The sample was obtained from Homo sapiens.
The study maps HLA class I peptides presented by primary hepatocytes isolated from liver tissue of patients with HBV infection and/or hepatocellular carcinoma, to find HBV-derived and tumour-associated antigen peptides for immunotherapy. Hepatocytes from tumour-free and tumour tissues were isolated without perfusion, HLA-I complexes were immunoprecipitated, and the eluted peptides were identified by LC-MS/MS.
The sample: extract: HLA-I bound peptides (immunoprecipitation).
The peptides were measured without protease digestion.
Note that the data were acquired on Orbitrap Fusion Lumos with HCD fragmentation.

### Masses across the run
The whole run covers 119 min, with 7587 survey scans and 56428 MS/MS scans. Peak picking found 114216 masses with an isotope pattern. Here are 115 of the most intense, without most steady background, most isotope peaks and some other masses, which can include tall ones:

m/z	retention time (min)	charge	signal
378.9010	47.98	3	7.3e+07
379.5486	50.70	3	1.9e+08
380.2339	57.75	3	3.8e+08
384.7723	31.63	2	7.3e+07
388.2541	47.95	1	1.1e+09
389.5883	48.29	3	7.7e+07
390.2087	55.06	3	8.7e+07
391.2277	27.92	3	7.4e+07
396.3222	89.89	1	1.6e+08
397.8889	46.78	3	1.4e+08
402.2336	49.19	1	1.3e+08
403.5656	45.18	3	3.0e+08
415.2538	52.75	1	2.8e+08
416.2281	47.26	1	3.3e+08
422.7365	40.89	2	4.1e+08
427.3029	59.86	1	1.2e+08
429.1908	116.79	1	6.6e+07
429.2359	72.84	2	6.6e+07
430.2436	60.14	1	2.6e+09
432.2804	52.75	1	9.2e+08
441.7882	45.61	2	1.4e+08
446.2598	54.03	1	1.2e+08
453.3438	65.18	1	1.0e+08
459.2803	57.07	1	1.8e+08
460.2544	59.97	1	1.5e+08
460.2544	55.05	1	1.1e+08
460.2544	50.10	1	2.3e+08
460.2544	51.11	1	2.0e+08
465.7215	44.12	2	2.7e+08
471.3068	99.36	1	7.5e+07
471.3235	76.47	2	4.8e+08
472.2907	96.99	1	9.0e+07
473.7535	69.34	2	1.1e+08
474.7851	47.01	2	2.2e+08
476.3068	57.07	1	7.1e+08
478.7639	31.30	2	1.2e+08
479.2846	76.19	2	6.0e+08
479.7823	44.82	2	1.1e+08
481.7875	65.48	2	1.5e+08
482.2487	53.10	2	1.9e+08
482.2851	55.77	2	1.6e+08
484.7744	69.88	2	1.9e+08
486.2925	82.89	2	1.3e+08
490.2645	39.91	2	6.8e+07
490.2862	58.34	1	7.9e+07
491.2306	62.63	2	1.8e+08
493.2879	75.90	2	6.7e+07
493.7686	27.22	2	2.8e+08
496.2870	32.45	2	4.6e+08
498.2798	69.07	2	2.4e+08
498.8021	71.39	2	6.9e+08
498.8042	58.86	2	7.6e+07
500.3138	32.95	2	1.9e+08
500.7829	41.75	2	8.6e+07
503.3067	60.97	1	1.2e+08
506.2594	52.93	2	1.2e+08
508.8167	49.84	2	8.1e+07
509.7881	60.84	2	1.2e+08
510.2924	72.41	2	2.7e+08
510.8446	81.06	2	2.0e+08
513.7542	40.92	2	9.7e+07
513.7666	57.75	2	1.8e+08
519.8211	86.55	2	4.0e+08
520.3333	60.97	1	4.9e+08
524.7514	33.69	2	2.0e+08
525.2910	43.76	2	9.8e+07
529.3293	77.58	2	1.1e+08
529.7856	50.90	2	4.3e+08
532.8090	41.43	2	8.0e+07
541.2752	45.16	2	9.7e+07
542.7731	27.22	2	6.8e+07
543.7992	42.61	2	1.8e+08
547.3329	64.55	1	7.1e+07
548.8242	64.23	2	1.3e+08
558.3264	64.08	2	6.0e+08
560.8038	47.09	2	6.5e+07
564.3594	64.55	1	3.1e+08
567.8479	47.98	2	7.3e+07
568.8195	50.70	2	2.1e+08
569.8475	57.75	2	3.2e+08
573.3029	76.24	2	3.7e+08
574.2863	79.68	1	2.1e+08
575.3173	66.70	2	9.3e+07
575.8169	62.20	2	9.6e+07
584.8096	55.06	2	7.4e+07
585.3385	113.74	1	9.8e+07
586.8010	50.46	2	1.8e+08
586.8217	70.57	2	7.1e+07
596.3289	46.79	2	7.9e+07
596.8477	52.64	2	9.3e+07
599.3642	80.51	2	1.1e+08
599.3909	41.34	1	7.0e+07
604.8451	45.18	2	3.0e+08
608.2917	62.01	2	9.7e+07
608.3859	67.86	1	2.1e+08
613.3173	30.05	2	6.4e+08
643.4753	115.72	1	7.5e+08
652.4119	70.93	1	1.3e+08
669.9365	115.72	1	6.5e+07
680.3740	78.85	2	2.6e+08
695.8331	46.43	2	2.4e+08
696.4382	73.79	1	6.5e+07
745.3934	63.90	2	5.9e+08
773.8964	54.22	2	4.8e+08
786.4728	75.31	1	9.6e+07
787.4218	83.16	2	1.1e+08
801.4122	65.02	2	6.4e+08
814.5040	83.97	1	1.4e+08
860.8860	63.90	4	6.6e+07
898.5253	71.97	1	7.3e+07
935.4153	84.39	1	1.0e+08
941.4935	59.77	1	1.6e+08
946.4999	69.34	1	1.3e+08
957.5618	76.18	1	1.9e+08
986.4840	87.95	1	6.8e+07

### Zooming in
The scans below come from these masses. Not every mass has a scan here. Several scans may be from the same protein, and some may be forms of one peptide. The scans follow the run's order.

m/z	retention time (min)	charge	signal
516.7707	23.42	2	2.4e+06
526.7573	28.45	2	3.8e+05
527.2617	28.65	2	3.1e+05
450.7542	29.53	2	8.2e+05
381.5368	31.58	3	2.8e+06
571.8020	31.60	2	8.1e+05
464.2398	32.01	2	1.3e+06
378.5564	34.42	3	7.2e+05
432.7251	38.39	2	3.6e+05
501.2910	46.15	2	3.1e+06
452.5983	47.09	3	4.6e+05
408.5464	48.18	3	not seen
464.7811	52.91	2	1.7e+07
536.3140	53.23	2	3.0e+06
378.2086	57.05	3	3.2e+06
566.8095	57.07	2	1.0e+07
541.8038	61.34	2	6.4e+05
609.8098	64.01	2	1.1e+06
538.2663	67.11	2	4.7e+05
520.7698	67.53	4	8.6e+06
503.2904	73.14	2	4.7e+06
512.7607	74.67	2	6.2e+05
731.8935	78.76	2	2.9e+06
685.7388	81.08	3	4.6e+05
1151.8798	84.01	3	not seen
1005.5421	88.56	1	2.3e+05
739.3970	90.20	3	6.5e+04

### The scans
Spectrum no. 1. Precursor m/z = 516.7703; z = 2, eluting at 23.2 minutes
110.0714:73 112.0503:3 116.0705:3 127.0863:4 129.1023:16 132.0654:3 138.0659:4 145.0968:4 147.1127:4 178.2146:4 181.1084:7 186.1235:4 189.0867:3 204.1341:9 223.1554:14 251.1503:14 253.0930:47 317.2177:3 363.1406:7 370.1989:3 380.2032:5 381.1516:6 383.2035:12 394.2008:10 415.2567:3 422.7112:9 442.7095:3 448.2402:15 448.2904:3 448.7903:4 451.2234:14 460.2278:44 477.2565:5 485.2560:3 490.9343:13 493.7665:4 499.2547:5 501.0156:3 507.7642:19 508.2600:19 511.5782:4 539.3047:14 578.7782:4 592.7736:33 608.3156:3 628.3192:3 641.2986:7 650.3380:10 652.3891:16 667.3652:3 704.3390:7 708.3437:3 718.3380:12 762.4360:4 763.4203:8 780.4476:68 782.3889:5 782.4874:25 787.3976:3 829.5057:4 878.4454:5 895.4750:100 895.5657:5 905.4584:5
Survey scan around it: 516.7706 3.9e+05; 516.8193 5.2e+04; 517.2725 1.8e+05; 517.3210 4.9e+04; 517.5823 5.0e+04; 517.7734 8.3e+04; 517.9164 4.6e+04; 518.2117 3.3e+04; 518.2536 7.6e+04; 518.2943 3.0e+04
Match: HDQLRHGGL (prob. 0.99)
From: Small glutamine-rich tetratricopeptide repeat-containing protein alpha (SGTA, O43765)
Annotated peaks: immonium H at 110.07, b2 at 253.09, b3-H2O at 363.14, b3 at 381.15, y4 at 383.20, b6²⁺ at 394.20, b7²⁺ at 422.71, b8-NH3²⁺ at 442.71, y8²⁺ at 448.24, b8²⁺ at 451.22, parent-H2O²⁺ at 507.76, parent-NH3²⁺ at 508.26, y5 at 539.30, b5 at 650.34, y6 at 652.39, y7-NH3 at 763.42, y7 at 780.45, b6 at 787.40, y8-NH3 at 878.45, y8 at 895.48

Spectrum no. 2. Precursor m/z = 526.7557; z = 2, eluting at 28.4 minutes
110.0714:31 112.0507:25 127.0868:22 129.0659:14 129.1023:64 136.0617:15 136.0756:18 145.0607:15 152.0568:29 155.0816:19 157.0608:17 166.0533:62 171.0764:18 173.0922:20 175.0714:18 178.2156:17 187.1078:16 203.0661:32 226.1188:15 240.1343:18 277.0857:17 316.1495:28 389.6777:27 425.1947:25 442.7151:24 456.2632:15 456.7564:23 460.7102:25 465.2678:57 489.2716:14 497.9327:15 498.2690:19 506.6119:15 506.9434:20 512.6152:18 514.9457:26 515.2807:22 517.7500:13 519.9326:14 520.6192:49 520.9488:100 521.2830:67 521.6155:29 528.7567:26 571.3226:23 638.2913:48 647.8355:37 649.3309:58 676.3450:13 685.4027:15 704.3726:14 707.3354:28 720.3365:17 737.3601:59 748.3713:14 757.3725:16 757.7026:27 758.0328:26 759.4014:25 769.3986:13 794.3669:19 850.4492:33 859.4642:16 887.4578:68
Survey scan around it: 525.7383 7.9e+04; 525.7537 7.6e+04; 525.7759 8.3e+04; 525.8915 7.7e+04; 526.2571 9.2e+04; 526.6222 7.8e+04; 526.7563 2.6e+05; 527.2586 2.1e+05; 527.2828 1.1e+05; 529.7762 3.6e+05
Match: SDLVRSTQM(ox) (prob. 0.99)
From: G protein-regulated inducer of neurite outgrowth 2 (GPRIN2, O60269)
Annotated peaks: y1 at 166.05, a2 at 175.07, b2 at 203.07, y2-NH3 at 277.09, b3 at 316.15, parent-H2O²⁺ at 517.75, b5 at 571.32, y5 at 638.29, y6-NH3 at 720.34, y6 at 737.36, b7 at 759.40, y7 at 850.45, a8 at 859.46, b8 at 887.46

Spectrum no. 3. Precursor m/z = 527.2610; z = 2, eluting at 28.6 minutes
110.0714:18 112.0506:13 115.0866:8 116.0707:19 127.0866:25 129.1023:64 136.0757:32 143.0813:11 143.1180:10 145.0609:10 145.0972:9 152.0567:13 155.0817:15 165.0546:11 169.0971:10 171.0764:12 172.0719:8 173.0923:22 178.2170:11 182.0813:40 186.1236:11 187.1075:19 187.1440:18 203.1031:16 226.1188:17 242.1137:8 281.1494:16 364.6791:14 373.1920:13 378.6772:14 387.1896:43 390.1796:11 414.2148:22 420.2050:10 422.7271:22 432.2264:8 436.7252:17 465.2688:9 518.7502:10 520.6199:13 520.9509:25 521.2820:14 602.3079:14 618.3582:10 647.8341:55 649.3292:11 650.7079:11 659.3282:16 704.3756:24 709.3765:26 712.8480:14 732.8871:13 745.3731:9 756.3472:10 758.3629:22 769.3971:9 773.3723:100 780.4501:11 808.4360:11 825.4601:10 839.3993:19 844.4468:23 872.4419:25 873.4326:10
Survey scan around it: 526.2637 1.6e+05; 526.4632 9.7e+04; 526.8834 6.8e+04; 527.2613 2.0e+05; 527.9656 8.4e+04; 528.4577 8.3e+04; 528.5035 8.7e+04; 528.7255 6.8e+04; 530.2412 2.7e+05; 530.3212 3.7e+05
Match: VM(ox)RAQGNVY (prob. 0.99)
From: LIM domain transcription factor LMO4 (LMO4, P61968)
Annotated peaks: immonium Y at 136.08, y1 at 182.08, y2 at 281.15, b7-NH3²⁺ at 378.68, b7²⁺ at 387.19, b8²⁺ at 436.73, parent-NH3²⁺ at 518.75, b5 at 602.31, b6 at 659.33, b7-CH4SO at 709.38, a7 at 745.37, b7-NH3 at 756.35, b7 at 773.37, a8 at 844.45, b8 at 872.44

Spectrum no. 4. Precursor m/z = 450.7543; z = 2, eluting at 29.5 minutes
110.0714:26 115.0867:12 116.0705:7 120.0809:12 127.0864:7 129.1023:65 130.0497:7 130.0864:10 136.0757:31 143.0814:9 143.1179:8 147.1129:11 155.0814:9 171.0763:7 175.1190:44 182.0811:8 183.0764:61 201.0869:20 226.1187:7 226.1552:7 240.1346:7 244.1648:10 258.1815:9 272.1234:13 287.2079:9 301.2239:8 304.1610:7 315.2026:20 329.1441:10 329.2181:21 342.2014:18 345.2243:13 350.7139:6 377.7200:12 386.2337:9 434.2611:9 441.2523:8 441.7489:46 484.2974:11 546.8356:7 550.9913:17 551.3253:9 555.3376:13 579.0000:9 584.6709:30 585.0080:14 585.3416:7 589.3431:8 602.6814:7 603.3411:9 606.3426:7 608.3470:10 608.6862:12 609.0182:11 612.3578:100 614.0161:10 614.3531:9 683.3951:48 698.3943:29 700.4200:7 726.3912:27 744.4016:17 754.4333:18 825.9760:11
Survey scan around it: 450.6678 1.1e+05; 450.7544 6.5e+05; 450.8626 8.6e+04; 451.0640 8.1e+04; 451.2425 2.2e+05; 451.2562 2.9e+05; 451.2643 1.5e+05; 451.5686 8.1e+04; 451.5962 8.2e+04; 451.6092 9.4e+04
Match: (ac)-SAAGARGLR (prob. 0.95)
From: Mitochondrial pyruvate carrier 2 (MPC2, O95563)
Annotated peaks: int(AA-CO) at 115.09, b1 at 130.05, int(AA) at 143.08, y1 at 175.12, b2-H2O at 183.08, b2 at 201.09, b3 at 272.12, b4 at 329.14, y7-NH3²⁺ at 342.20, y3 at 345.22, y7²⁺ at 350.71, y8-NH3²⁺ at 377.72, y8²⁺ at 386.23, parent-H2O²⁺ at 441.75, y4-NH3 at 484.30, y5-NH3 at 555.34, y6-NH3 at 612.36, y7-NH3 at 683.40, a8 at 698.39, y7 at 700.42, b8 at 726.39, y8-NH3 at 754.43

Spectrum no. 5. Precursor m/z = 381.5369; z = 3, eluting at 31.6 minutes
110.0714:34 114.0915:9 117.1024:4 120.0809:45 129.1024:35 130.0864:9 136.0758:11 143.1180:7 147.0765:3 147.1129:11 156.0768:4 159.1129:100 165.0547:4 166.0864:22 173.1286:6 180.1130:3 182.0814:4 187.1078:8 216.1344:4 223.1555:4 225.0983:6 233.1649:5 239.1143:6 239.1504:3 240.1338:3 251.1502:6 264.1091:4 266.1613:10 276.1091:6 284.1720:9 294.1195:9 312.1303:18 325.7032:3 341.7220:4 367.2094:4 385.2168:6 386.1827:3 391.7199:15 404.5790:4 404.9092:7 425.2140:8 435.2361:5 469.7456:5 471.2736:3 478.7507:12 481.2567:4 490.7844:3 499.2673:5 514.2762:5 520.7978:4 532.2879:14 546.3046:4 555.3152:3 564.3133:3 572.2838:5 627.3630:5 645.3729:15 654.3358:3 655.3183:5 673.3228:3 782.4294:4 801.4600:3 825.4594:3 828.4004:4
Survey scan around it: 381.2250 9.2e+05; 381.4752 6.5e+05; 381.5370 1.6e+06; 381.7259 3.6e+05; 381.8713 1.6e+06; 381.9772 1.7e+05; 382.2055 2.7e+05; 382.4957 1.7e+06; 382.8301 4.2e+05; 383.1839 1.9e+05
Match: SVSSHLFTHK (prob. 0.99)
From: Zinc finger protein 697 (ZNF697, Q5TEC3)
Annotated peaks: immonium H at 110.07, immonium F at 120.08, y1-H2O at 129.10, y1-NH3 at 130.09, y1 at 147.11, a2 at 159.11, b2 at 187.11, int(HL-CO) at 223.16, int(SH) at 225.10, int(TH) at 239.11, int(HL) at 251.15, y2-H2O at 266.16, y2 at 284.17, int(SSH-H2O) at 294.12, int(SSH) at 312.13, y3-H2O at 367.21, y3 at 385.22, int(FTH) at 386.18, y6²⁺ at 391.72, int(SSHL) at 425.21, y7²⁺ at 435.24, y8-H2O²⁺ at 469.75, y8²⁺ at 478.75, int(HLFT) at 499.27, y4-H2O at 514.28, y4 at 532.29, y5-H2O at 627.36, y5 at 645.37, y6 at 782.43

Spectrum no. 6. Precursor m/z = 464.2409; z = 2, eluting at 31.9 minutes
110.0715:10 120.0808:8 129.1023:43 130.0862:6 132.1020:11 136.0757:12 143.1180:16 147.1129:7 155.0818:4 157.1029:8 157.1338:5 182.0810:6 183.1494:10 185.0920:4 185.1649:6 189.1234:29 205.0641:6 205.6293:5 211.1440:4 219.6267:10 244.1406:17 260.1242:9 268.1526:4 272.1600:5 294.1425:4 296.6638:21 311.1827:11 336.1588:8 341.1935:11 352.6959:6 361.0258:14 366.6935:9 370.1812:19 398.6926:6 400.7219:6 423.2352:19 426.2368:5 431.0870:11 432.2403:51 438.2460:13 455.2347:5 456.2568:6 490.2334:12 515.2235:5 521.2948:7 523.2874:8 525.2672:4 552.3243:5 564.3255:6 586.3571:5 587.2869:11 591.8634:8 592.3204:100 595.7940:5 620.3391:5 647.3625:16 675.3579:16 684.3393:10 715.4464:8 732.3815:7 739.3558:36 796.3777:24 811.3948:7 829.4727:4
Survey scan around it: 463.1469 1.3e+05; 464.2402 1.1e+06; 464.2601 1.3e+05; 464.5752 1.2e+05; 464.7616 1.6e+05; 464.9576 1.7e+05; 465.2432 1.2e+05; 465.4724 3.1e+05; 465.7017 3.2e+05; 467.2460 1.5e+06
Match: RSPPPGM(ox)GL (prob. 0.99)
From: Splicing factor, proline- and glutamine-rich (SFPQ, P23246)
Annotated peaks: y1 at 132.10, int(PG) at 155.08, int(SP) at 185.09, y2 at 189.12, int(GM(ox)) at 205.06, b4²⁺ at 219.63, b2 at 244.14, b5²⁺ at 268.15, y3-CH4SO at 272.16, b6²⁺ at 296.66, y3 at 336.16, b3 at 341.19, b7²⁺ at 370.18, b8²⁺ at 398.69, y5-CH4SO at 426.24, parent-CH4SO²⁺ at 432.24, b4 at 438.25, parent-H2O²⁺ at 455.23, y5 at 490.23, y6-CH4SO at 523.29, a6 at 564.33, y6 at 587.29, b6 at 592.32, y7-CH4SO at 620.34, b7-CH4SO at 675.36, y7 at 684.34, b8-CH4SO at 732.38, b7 at 739.36, b8 at 796.38

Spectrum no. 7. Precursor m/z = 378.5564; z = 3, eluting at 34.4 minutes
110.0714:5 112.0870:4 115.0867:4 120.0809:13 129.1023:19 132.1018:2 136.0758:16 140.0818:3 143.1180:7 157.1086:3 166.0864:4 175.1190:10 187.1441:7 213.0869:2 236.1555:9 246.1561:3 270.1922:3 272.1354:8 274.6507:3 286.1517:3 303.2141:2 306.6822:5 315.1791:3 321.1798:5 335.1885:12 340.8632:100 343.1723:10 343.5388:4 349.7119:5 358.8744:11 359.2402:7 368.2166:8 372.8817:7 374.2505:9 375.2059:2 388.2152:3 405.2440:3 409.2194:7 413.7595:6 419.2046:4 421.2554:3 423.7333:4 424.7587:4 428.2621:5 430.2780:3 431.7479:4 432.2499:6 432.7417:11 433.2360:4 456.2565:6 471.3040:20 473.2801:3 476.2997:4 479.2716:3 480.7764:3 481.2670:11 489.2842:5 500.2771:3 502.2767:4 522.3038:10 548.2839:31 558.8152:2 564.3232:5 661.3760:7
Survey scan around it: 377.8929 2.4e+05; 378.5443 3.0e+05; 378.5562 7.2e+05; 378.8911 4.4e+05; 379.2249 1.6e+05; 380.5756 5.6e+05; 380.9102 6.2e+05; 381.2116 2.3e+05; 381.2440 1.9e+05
Match: REGIRYARI (prob. 0.99)
From: Lysine-specific demethylase 9 (RSBN1, Q5VWQ0) (or a close relative)
Annotated peaks: immonium R-NH3 at 112.09, y1 at 132.10, immonium Y at 136.08, y2-H2O at 270.19, b2 at 286.15, b5²⁺ at 306.68, a3 at 315.18, b3 at 343.17, y3 at 359.24, parent-NH3³⁺ at 372.88, b6²⁺ at 388.22, b7²⁺ at 423.73, y7²⁺ at 424.76, a4 at 428.26, b4 at 456.26, y8²⁺ at 489.28, y4 at 522.30, y5-NH3 at 661.38

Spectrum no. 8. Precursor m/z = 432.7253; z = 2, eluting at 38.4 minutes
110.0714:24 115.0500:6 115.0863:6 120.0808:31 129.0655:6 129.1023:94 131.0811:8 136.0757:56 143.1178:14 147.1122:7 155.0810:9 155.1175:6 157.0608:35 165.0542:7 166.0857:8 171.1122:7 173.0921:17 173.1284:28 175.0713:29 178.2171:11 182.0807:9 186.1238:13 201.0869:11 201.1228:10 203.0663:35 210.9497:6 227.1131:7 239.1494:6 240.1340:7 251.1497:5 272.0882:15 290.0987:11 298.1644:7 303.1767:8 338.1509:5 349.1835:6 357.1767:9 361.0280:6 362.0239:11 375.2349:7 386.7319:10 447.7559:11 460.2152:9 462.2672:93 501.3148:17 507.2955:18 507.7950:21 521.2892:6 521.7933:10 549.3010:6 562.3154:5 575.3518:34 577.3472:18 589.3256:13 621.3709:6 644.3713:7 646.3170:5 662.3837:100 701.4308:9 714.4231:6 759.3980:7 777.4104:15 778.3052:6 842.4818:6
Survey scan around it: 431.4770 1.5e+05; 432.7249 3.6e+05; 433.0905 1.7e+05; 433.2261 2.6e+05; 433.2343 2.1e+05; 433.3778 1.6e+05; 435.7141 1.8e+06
Match: SDSISRSL (prob. 0.98)
From: Zinc finger protein 697 (ZNF697, Q5TEC3)
Annotated peaks: a2 at 175.07, y2-H2O at 201.12, b2 at 203.07, b3-H2O at 272.09, b3 at 290.10, y3 at 375.23, y4 at 462.27, y5 at 575.35, y6-H2O at 644.37, b6 at 646.32, y6 at 662.38, y7-H2O at 759.40, y7 at 777.41

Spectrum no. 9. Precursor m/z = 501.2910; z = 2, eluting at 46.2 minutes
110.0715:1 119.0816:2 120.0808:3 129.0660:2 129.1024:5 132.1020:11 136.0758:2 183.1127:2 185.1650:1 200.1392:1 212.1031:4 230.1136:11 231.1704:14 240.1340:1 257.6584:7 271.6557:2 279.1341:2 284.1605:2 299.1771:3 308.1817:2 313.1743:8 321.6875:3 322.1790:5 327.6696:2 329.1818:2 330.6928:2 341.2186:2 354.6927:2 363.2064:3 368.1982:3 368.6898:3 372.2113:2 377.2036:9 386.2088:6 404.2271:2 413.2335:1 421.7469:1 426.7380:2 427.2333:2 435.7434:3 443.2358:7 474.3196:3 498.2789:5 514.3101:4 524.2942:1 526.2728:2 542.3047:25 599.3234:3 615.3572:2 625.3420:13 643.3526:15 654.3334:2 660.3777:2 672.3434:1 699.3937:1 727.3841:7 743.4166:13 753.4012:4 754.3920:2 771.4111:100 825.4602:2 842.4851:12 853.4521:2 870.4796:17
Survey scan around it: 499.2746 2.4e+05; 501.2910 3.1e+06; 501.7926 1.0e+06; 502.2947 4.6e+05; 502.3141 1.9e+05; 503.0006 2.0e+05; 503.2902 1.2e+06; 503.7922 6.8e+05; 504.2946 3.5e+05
Match: ARNTVTQVL (prob. 0.99)
From: CTTNBP2 N-terminal-like protein (CTTNBP2NL, Q9P2B4)
Annotated peaks: y1 at 132.10, int(TQ-H2O) at 212.10, int(TQ) at 230.11, y2 at 231.17, b5²⁺ at 271.66, b6-H2O²⁺ at 313.17, b6²⁺ at 322.18, int(VTQ) at 329.18, y3-H2O at 341.22, b7-H2O²⁺ at 377.20, b7²⁺ at 386.21, b8-H2O²⁺ at 426.74, b8-NH3²⁺ at 427.23, b8²⁺ at 435.74, b4 at 443.24, a5 at 514.31, b5-H2O at 524.29, b5 at 542.30, a6 at 615.36, b6-H2O at 625.34, b6 at 643.35, a7 at 743.42, b7-H2O at 753.40, b7-NH3 at 754.39, b7 at 771.41, a8 at 842.49, b8-NH3 at 853.45, b8 at 870.48

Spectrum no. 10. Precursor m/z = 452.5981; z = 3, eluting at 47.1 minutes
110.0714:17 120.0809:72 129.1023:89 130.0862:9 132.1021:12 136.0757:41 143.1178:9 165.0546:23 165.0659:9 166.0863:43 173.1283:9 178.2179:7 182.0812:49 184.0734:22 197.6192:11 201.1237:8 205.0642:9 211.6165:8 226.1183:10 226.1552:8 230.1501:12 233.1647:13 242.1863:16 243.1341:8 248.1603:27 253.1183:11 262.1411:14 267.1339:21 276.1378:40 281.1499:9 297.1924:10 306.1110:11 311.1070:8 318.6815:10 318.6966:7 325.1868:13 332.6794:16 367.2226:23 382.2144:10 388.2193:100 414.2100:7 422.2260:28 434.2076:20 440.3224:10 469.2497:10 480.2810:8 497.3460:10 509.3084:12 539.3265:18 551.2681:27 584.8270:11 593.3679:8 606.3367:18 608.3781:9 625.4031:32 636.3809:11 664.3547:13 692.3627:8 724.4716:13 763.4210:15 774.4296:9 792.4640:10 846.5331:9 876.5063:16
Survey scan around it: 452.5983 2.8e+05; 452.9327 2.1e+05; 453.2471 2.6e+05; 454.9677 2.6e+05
Match: RQHEIVLKVAY (prob. 0.99)
From: Nuclear pore complex protein Nup133 (NUP133, Q8WUM0)
Annotated peaks: immonium H at 110.07, immonium Y at 136.08, y1 at 182.08, b3²⁺ at 211.62, y2 at 253.12, b4-H2O²⁺ at 267.13, b4²⁺ at 276.14, b5²⁺ at 332.68, b6²⁺ at 382.21, b3 at 422.23, int(VLKV) at 440.32, y4 at 480.28, b4 at 551.27, y5 at 593.37, b5 at 664.35, b6 at 763.42, b7 at 876.51

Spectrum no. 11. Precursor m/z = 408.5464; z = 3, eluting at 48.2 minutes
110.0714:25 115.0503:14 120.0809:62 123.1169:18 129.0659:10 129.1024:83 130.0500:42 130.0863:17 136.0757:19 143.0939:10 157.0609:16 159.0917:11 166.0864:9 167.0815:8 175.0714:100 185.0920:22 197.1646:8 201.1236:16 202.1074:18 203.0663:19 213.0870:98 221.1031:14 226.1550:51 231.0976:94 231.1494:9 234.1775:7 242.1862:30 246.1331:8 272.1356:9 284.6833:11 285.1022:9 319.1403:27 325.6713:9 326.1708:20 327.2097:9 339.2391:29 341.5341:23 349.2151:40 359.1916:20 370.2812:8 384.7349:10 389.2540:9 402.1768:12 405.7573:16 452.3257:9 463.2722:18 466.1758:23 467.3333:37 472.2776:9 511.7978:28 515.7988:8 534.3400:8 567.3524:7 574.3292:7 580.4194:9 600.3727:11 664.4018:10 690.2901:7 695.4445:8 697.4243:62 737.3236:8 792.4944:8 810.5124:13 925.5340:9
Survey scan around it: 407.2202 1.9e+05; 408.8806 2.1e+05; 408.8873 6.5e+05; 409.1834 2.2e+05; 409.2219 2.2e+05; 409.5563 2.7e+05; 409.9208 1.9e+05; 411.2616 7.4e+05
Match: KLFQQIM(ox)HY (prob. 0.90)
From: Vacuolar protein sorting-associated protein 11 homolog (VPS11, Q9H270)
Annotated peaks: immonium H at 110.07, immonium F at 120.08, immonium Y at 136.08, b2 at 242.19, y2 at 319.14, b3 at 389.25, y3-CH4SO at 402.18, y3 at 466.18, y5-NH3 at 690.29

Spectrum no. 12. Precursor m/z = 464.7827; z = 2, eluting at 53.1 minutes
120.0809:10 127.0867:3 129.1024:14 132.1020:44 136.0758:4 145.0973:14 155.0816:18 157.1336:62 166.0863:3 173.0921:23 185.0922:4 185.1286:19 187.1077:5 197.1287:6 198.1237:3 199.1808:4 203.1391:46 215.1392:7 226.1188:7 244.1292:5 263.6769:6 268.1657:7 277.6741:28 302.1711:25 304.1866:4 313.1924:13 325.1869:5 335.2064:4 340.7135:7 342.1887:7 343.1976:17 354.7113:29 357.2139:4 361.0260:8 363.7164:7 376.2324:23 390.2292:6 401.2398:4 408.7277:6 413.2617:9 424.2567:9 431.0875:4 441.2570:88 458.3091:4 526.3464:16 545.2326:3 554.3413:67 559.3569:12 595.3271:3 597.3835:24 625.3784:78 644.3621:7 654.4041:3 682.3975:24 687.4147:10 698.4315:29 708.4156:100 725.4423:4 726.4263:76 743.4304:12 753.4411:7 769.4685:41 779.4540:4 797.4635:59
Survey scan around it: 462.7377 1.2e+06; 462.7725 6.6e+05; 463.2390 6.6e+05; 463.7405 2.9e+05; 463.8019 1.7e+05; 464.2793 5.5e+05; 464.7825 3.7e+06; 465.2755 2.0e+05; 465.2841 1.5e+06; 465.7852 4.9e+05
Match: RANVIATAL (prob. 0.99)
From: UDP-glucuronosyltransferase 2B10 (UGT2B10, P36537) (or a close relative)
Annotated peaks: y1 at 132.10, int(AT-CO) at 145.10, int(AT-H2O) at 155.08, int(AT) at 173.09, y2 at 203.14, int(ATA-H2O) at 226.12, int(ATA) at 244.13, b5²⁺ at 277.67, y3 at 304.19, b6²⁺ at 313.19, b3 at 342.19, b7-H2O²⁺ at 354.71, y4-H2O at 357.21, b7²⁺ at 363.72, b8-H2O²⁺ at 390.23, a4 at 413.26, b4 at 441.26, a5 at 526.35, b5 at 554.34, a6 at 597.38, b6 at 625.38, a7 at 698.43, b7-H2O at 708.42, b7 at 726.43, a8 at 769.47, b8-H2O at 779.45, b8 at 797.46
Likely interfering peptide: AIVDKVPSV, charge 2, m/z 464.28; its peaks: b2 at 185.13, y3 at 302.17, y4 at 401.24, y6 at 644.36, y7 at 743.43

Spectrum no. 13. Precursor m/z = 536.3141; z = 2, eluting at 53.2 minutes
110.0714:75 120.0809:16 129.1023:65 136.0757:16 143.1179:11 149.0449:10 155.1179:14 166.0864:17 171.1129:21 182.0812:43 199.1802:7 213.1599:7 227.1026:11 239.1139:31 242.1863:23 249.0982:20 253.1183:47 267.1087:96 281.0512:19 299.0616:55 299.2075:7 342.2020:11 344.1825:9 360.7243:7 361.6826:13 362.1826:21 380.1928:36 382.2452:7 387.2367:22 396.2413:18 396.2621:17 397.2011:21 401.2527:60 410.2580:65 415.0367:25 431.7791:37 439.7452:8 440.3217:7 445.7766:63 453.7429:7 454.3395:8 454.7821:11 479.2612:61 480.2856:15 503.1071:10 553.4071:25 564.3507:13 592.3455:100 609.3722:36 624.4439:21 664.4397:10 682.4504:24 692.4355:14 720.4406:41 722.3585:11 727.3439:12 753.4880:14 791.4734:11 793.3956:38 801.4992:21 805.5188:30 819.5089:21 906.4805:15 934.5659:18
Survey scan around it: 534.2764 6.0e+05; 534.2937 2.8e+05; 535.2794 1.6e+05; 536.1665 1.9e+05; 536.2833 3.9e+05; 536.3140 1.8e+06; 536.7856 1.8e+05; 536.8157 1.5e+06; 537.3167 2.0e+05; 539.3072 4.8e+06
Relative to scan 10, the neutral mass is about 284.16 Da lighter. Recurring here: that scan's y1, y2 and y4. Moved by the same mass: that scan's b4 to 267.11 (b2 here), b5 to 380.19 (b3 here), b6 to 479.26 (b4 here), b7 to 592.35 (b5 here).
Match: HEIVLKVAY (prob. 0.99)
From: Nuclear pore complex protein Nup133 (NUP133, Q8WUM0)
Annotated peaks: immonium H at 110.07, immonium Y at 136.08, int(VA-CO) at 143.12, int(VA) at 171.11, y1 at 182.08, int(IV) at 213.16, a2 at 239.11, int(LK) at 242.19, b2-H2O at 249.10, y2 at 253.12, b2 at 267.11, int(KVA) at 299.21, int(EIV) at 342.20, b6²⁺ at 360.72, b3-H2O at 362.18, b3 at 380.19, b7-H2O²⁺ at 401.25, b7²⁺ at 410.26, int(VLKV) at 440.32, b8²⁺ at 445.78, int(IVLK) at 454.34, b4 at 479.26, y4 at 480.29, a5 at 564.35, b5 at 592.35, y6 at 692.44, b6 at 720.44, b7-H2O at 801.50, y7 at 805.52, b7 at 819.51, y8 at 934.57

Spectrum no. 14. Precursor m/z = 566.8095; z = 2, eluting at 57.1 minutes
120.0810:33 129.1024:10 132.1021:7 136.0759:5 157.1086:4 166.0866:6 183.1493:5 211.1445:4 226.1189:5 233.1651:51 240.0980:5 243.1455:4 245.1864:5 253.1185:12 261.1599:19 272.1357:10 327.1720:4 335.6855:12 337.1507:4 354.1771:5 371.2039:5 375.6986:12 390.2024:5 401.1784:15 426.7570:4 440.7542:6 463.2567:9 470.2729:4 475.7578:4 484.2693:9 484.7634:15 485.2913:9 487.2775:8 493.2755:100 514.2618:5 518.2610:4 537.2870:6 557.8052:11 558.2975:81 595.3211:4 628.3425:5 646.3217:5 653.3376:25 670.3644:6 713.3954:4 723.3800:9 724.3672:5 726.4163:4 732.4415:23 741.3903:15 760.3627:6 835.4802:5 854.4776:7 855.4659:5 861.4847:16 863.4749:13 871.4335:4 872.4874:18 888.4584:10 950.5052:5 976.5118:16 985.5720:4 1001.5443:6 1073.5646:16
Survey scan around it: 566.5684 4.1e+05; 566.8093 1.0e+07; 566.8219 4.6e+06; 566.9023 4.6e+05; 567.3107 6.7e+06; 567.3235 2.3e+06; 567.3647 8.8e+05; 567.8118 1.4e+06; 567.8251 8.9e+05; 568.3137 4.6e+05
Match: RDEIRPLSF (prob. 0.99)
From: Protein phosphatase 1M (PPM1M, Q96MI6)
Annotated peaks: immonium F at 120.08, y1 at 166.09, int(PL-CO) at 183.15, int(PL) at 211.14, y2 at 253.12, b2 at 272.14, b5-NH3²⁺ at 327.17, b5²⁺ at 335.69, b6-NH3²⁺ at 375.70, b3 at 401.18, b7²⁺ at 440.75, y4 at 463.26, b8-NH3²⁺ at 475.76, b8²⁺ at 484.27, b4 at 514.26, parent-H2O²⁺ at 557.81, parent-NH3²⁺ at 558.30, b5-NH3 at 653.34, b5 at 670.36, y6 at 732.44, y7 at 861.48, b7-NH3 at 863.47, b8-NH3 at 950.51, y8 at 976.51
Likely interfering peptide: FLEQQNKLL, charge 2, m/z 566.82; its peaks: y1 at 132.10, y2 at 245.19, b2 at 261.16, b3 at 390.20, b4 at 518.26, b5 at 646.32, b6 at 760.36, y7 at 872.49, b7 at 888.46, y8 at 985.57, b8 at 1001.54

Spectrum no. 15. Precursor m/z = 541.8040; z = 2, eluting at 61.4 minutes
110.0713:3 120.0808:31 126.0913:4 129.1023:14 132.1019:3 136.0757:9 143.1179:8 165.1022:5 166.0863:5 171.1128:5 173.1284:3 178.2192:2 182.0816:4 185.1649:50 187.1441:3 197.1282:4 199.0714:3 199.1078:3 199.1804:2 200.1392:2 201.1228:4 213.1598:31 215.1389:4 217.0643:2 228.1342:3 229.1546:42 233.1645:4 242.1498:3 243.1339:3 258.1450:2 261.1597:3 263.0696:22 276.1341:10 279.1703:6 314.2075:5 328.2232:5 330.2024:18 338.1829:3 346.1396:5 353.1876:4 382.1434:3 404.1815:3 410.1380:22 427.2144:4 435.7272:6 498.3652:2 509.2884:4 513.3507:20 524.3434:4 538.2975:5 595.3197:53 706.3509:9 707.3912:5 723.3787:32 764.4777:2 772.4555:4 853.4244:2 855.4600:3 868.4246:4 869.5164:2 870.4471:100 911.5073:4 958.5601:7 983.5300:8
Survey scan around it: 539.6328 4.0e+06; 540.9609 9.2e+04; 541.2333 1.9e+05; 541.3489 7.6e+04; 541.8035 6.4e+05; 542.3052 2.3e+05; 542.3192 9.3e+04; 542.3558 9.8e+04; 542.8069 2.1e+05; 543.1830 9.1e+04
Match: VIFQGSIRY (prob. 0.99)
From: Uncharacterized protein KIAA0930 (KIAA0930, Q6ICG6)
Annotated peaks: immonium F at 120.08, immonium Y at 136.08, int(SI-CO) at 173.13, y1 at 182.08, a2 at 185.16, int(SI) at 201.12, b2 at 213.16, int(IF-CO) at 233.16, int(GSI) at 258.15, int(IF) at 261.16, int(FQ) at 276.13, y2 at 338.18, y6-H2O²⁺ at 353.19, y7-NH3²⁺ at 427.21, y7²⁺ at 435.73, y4 at 538.30, y5 at 595.32, y6-NH3 at 706.35, y6 at 723.38, y7-NH3 at 853.42, y7 at 870.45, y8 at 983.53

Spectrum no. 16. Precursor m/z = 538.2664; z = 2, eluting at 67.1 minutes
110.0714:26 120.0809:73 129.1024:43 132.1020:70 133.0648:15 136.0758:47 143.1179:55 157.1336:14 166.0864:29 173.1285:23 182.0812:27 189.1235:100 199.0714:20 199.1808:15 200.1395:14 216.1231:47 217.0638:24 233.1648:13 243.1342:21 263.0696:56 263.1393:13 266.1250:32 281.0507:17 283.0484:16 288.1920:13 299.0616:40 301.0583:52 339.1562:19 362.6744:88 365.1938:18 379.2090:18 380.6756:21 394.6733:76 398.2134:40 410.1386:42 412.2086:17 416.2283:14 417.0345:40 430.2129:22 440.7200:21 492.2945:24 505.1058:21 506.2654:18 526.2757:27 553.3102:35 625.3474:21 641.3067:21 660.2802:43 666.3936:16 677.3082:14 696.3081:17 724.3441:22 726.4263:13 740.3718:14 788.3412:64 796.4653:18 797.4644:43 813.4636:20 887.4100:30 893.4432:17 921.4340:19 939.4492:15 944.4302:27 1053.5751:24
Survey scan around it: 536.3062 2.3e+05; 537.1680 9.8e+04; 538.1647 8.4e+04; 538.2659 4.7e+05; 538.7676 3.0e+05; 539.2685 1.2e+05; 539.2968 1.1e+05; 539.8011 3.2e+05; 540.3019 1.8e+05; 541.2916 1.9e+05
Match: M(ox)DFIHQVGL (prob. 0.99)
From: Nuclear pore complex protein Nup133 (NUP133, Q8WUM0)
Annotated peaks: immonium H at 110.07, immonium F at 120.08, y1 at 132.10, y2 at 189.12, b2-CH4SO at 199.07, b2 at 263.07, y3 at 288.19, int(HQV) at 365.19, int(IHQ) at 379.21, b6²⁺ at 394.67, b3 at 410.14, parent-CH4SO²⁺ at 506.27, int(FIHQ) at 526.28, y5 at 553.31, b5 at 660.28, y6 at 666.39, b6-CH4SO at 724.34, b6 at 788.34, y7 at 813.46, b7 at 887.41, b8 at 944.43

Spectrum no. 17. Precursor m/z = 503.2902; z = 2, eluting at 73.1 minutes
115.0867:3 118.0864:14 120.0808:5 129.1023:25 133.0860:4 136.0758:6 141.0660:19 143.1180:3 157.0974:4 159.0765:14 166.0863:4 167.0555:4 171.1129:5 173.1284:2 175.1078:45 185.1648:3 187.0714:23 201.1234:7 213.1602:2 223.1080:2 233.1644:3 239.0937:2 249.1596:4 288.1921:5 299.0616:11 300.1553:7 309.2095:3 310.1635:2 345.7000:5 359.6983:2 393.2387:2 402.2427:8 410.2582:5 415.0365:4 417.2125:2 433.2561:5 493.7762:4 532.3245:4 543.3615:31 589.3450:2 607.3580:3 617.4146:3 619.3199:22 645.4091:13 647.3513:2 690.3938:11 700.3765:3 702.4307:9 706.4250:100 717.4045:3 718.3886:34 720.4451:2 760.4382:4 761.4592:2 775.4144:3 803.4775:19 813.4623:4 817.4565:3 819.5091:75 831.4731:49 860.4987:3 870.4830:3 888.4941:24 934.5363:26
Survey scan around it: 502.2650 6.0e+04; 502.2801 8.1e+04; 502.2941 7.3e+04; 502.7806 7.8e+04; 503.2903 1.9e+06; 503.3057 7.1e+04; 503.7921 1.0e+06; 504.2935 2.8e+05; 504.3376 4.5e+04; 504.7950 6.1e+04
Match: ADLYRVLGV (prob. 0.99)
From: DnaJ homolog subfamily C member 9 (DNAJC9, Q8WXX5)
Annotated peaks: y1 at 118.09, immonium Y at 136.08, int(LG-CO) at 143.12, y2-H2O at 157.10, a2 at 159.08, int(LG) at 171.11, y2 at 175.11, int(VL-CO) at 185.16, b2 at 187.07, int(VL) at 213.16, y3 at 288.19, b3 at 300.16, b5²⁺ at 310.16, b6²⁺ at 359.70, y7²⁺ at 410.26, int(LYR) at 433.26, int(LYRV) at 532.32, y5 at 543.36, b5 at 619.32, a6 at 690.39, b6-H2O at 700.38, y6 at 706.43, b6 at 718.39, a7 at 803.48, b7-H2O at 813.46, y7 at 819.51, b7 at 831.47, a8 at 860.50, b8-H2O at 870.48, b8 at 888.49, y8 at 934.54

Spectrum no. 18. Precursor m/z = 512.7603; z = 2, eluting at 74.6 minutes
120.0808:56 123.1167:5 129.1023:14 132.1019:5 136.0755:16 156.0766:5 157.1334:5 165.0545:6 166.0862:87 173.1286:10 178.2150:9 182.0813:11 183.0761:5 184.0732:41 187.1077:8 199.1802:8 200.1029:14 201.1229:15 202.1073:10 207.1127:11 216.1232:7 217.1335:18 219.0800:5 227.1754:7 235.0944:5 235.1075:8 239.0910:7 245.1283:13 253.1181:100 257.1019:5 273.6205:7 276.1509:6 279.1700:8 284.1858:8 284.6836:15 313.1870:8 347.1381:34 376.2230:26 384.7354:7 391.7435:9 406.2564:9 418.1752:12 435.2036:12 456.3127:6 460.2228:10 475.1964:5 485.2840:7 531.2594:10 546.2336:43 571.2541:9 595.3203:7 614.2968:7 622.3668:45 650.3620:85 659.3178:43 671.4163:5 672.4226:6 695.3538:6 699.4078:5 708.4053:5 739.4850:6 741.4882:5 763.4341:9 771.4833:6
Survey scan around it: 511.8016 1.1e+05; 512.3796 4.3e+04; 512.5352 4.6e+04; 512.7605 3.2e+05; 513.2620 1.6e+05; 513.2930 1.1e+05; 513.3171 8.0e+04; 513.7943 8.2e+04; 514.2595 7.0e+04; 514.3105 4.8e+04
Match: AQM(ox)AQILSF (prob. 0.99)
From: Serpin B6 (SERPINB6, P35237)
Annotated peaks: immonium F at 120.08, y1 at 166.09, b2-NH3 at 183.08, b2 at 200.10, y2-H2O at 235.11, y2 at 253.12, int(AQI) at 313.19, b3 at 347.14, b4 at 418.18, int(M(ox)AQI) at 460.22, int(QM(ox)AQ) at 475.20, b5 at 546.23, b6-CH4SO at 595.32, b6 at 659.32, b7-CH4SO at 708.41

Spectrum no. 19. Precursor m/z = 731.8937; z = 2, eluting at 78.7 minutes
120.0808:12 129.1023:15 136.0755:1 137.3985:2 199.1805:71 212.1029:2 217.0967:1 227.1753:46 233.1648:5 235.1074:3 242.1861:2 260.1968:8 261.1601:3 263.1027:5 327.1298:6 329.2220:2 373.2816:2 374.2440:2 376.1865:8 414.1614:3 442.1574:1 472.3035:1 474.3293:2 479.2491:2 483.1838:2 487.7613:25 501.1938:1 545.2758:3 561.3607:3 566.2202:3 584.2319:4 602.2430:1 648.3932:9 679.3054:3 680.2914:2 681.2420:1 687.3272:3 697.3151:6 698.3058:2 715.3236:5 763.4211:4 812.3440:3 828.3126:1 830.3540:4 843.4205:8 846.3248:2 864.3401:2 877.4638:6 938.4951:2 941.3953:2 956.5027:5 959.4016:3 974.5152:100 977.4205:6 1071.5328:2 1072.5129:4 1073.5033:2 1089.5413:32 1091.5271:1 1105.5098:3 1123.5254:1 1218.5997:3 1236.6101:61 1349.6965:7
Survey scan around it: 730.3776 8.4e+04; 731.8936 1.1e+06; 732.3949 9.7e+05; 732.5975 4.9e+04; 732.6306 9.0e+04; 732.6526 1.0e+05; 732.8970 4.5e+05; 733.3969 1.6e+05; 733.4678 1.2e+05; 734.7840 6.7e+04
Match: ILFDPNDSSTLKL (prob. 0.99)
From: UDP-glucuronosyltransferase 2B10 (UGT2B10, P36537)
Annotated peaks: immonium F at 120.08, a2 at 199.18, int(PN) at 212.10, b2 at 227.18, int(LF-CO) at 233.16, int(FD-CO) at 235.11, y2-H2O at 242.19, y2 at 260.20, int(LF) at 261.16, int(FD) at 263.10, int(DPN) at 327.13, y3 at 373.28, b3 at 374.24, int(LFD) at 376.19, int(PNDS) at 414.16, int(DPND) at 442.16, y4 at 474.33, y9-NH3²⁺ at 479.25, y9²⁺ at 487.76, int(PNDSS) at 501.19, y10²⁺ at 545.28, y5 at 561.36, int(PNDSST) at 602.24, y6 at 648.39, y7 at 763.42, y8 at 877.46, y9-H2O at 956.50, y9 at 974.52, y10-H2O at 1071.53, y10 at 1089.54, y11-H2O at 1218.60, y11 at 1236.61, y12 at 1349.70

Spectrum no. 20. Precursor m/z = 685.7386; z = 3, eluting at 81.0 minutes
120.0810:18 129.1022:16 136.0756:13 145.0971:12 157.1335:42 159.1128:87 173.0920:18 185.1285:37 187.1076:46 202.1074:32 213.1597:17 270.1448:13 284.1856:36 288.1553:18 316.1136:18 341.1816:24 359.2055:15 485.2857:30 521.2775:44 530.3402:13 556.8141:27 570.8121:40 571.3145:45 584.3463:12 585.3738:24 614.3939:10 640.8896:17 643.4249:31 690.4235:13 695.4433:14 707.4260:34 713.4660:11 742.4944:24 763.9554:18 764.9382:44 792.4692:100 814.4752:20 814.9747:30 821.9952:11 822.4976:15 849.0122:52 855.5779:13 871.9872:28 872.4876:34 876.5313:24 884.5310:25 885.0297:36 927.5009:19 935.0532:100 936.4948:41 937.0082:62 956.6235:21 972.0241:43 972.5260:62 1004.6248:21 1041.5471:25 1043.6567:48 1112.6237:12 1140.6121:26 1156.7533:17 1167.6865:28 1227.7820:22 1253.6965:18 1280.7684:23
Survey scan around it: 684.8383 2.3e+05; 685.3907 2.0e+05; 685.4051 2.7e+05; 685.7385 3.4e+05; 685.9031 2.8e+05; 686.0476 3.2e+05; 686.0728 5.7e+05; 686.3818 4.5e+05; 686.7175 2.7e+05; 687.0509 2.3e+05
Match: SVTALGFVLYKYKLLPRS (prob. 0.99)
From: Amine oxidase [flavin-containing] A (MAOA, P21397)
Annotated peaks: immonium F at 120.08, immonium Y at 136.08, a2 at 159.11, b2 at 187.11, b3-H2O at 270.14, y5-H2O²⁺ at 284.19, b3 at 288.16, b4-H2O at 341.18, y3 at 359.21, y9²⁺ at 584.35, y5 at 585.37, y10²⁺ at 640.89, y11²⁺ at 690.42, y6 at 713.47, y12²⁺ at 763.96, b14²⁺ at 792.47, b15²⁺ at 849.01, y7 at 876.53, y15²⁺ at 884.53, y15²⁺ iso1 at 885.03, y16²⁺ at 935.05, y8 at 1004.62, y9 at 1167.69, y10 at 1280.77

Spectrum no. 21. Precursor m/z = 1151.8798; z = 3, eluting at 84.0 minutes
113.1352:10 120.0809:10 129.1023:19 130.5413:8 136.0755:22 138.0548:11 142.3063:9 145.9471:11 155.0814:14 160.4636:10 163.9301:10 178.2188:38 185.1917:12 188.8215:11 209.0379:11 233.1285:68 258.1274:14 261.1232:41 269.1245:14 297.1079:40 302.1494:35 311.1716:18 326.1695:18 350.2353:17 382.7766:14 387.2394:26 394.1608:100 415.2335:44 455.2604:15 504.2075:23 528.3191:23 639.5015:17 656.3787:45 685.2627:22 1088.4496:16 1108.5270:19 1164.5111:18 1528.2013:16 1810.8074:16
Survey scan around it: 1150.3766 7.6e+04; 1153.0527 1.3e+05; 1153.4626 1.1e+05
Match: no peptide assigned

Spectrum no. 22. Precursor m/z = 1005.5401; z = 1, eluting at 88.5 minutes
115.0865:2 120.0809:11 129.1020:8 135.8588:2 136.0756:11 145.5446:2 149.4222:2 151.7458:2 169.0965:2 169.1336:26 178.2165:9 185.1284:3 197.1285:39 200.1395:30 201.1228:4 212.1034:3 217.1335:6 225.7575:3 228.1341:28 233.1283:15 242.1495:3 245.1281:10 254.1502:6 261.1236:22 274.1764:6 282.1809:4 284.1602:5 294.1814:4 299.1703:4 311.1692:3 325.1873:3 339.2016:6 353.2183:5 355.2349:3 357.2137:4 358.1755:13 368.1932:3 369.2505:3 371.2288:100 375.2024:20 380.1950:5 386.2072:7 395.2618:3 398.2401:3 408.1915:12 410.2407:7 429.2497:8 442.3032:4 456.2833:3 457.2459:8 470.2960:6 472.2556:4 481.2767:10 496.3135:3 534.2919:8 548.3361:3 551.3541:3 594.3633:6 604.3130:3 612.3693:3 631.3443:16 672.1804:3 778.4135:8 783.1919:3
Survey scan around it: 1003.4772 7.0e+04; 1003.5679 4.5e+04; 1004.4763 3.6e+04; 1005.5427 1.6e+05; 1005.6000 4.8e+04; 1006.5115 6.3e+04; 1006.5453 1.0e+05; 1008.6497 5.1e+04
Match: NIFPYPVGV (prob. 0.99)
From: Protein SCAF11 (SCAF11, Q99590)
Annotated peaks: immonium F at 120.08, immonium Y at 136.08, int(PV-CO) at 169.13, int(PV) at 197.13, a2 at 200.14, int(FP-CO) at 217.13, b2 at 228.13, int(PY-CO) at 233.13, int(FP) at 245.13, int(PVG) at 254.15, int(PY) at 261.12, y3 at 274.18, y4-H2O at 353.22, int(PYP) at 358.18, y4 at 371.23, b3 at 375.20, int(FPY) at 408.19, int(PYPV) at 457.25, b4 at 472.26, y5 at 534.29, y6 at 631.34, y7 at 778.41

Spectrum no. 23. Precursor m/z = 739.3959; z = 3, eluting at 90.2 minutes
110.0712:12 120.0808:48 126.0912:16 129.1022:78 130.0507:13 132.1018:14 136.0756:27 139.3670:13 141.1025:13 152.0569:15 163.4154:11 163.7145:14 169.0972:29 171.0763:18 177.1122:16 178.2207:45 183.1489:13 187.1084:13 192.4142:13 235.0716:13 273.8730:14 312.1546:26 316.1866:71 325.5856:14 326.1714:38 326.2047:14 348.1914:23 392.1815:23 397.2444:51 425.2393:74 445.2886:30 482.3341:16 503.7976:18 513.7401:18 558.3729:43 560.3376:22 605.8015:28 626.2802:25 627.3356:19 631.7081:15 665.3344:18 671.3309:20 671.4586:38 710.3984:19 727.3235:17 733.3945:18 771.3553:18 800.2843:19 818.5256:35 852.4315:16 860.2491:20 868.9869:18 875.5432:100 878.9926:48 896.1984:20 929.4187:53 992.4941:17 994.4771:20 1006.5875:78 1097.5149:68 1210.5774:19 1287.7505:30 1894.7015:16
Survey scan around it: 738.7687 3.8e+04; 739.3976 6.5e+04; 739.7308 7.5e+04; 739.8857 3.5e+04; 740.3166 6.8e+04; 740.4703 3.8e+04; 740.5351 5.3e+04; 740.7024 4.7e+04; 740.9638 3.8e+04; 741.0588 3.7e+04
Match: DDTKPDGSLPAIMGFILARKA (prob. 0.99)
From: Amine oxidase [flavin-containing] A (MAOA, P21397)
Annotated peaks: immonium F at 120.08, int(PA-CO) at 141.10, int(PA) at 169.10, y4 at 445.29, y9²⁺ at 503.80, b10²⁺ at 513.74, y5 at 558.37, y10²⁺ at 560.34, b12²⁺ at 605.80, b13²⁺ at 671.33, y6 at 671.46, parent-H2O³⁺ at 733.39, y7 at 818.53, y8 at 875.54, y17²⁺ at 878.99, b9 at 929.42, y9 at 1006.59, b11 at 1097.51, y12 at 1287.75

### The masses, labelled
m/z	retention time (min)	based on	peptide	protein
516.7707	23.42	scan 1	HDQLRHGGL	SGTA
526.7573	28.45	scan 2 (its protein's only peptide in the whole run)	SDLVRSTQM(ox)	GPRIN2 (rests on one peptide)
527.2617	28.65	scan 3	VM(ox)RAQGNVY	LMO4
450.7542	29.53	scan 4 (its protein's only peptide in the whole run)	(ac)-SAAGARGLR	MPC2 (rests on one peptide)
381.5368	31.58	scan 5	SVSSHLFTHK	ZNF697
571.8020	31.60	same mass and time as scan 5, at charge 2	SVSSHLFTHK	ZNF697
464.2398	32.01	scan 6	RSPPPGM(ox)GL	SFPQ
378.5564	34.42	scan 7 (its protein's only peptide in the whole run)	REGIRYARI	RSBN1 (or a close relative) (rests on one peptide)
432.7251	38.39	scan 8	SDSISRSL	ZNF697
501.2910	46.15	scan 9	ARNTVTQVL	CTTNBP2NL
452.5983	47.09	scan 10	RQHEIVLKVAY	NUP133
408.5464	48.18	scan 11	KLFQQIM(ox)HY	VPS11
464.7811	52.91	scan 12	RANVIATAL	UGT2B10 (or a close relative)
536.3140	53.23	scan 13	HEIVLKVAY	NUP133
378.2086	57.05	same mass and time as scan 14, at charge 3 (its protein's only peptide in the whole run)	RDEIRPLSF	PPM1M (rests on one peptide)
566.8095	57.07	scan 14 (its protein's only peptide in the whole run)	RDEIRPLSF	PPM1M (rests on one peptide)
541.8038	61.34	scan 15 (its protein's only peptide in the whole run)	VIFQGSIRY	KIAA0930 (rests on one peptide)
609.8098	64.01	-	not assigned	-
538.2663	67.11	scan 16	M(ox)DFIHQVGL	NUP133
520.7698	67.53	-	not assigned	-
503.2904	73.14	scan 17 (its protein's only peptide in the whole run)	ADLYRVLGV	DNAJC9 (rests on one peptide)
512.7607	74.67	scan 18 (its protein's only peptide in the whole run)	AQM(ox)AQILSF	SERPINB6 (rests on one peptide)
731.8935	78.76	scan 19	ILFDPNDSSTLKL	UGT2B10
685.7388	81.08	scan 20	SVTALGFVLYKYKLLPRS	MAOA
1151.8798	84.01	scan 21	not assigned	-
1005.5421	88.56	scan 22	NIFPYPVGV	SCAF11
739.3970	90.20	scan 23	DDTKPDGSLPAIMGFILARKA	MAOA

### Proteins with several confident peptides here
- Scans 5 and 8: 2 peptides of Zinc finger protein 697 (ZNF697, Q5TEC3). These scans cover residues 109-116 and 419-428 of its 545 residues.
- Scans 10, 13 and 16: 3 peptides of Nuclear pore complex protein Nup133 (NUP133, Q8WUM0). These scans cover residues 612-620 and 780-790 of its 1156 residues.
- Scans 12 and 19: 2 peptides of UDP-glucuronosyltransferase 2B10 (UGT2B10, P36537). These scans cover residues 61-73 and 319-327 of its 528 residues. 1 of the peptides could also come from a close relative.
- Scans 20 and 23: 2 peptides of Amine oxidase [flavin-containing] A (MAOA, P21397). These scans cover residues 338-358 and 510-527 of its 527 residues.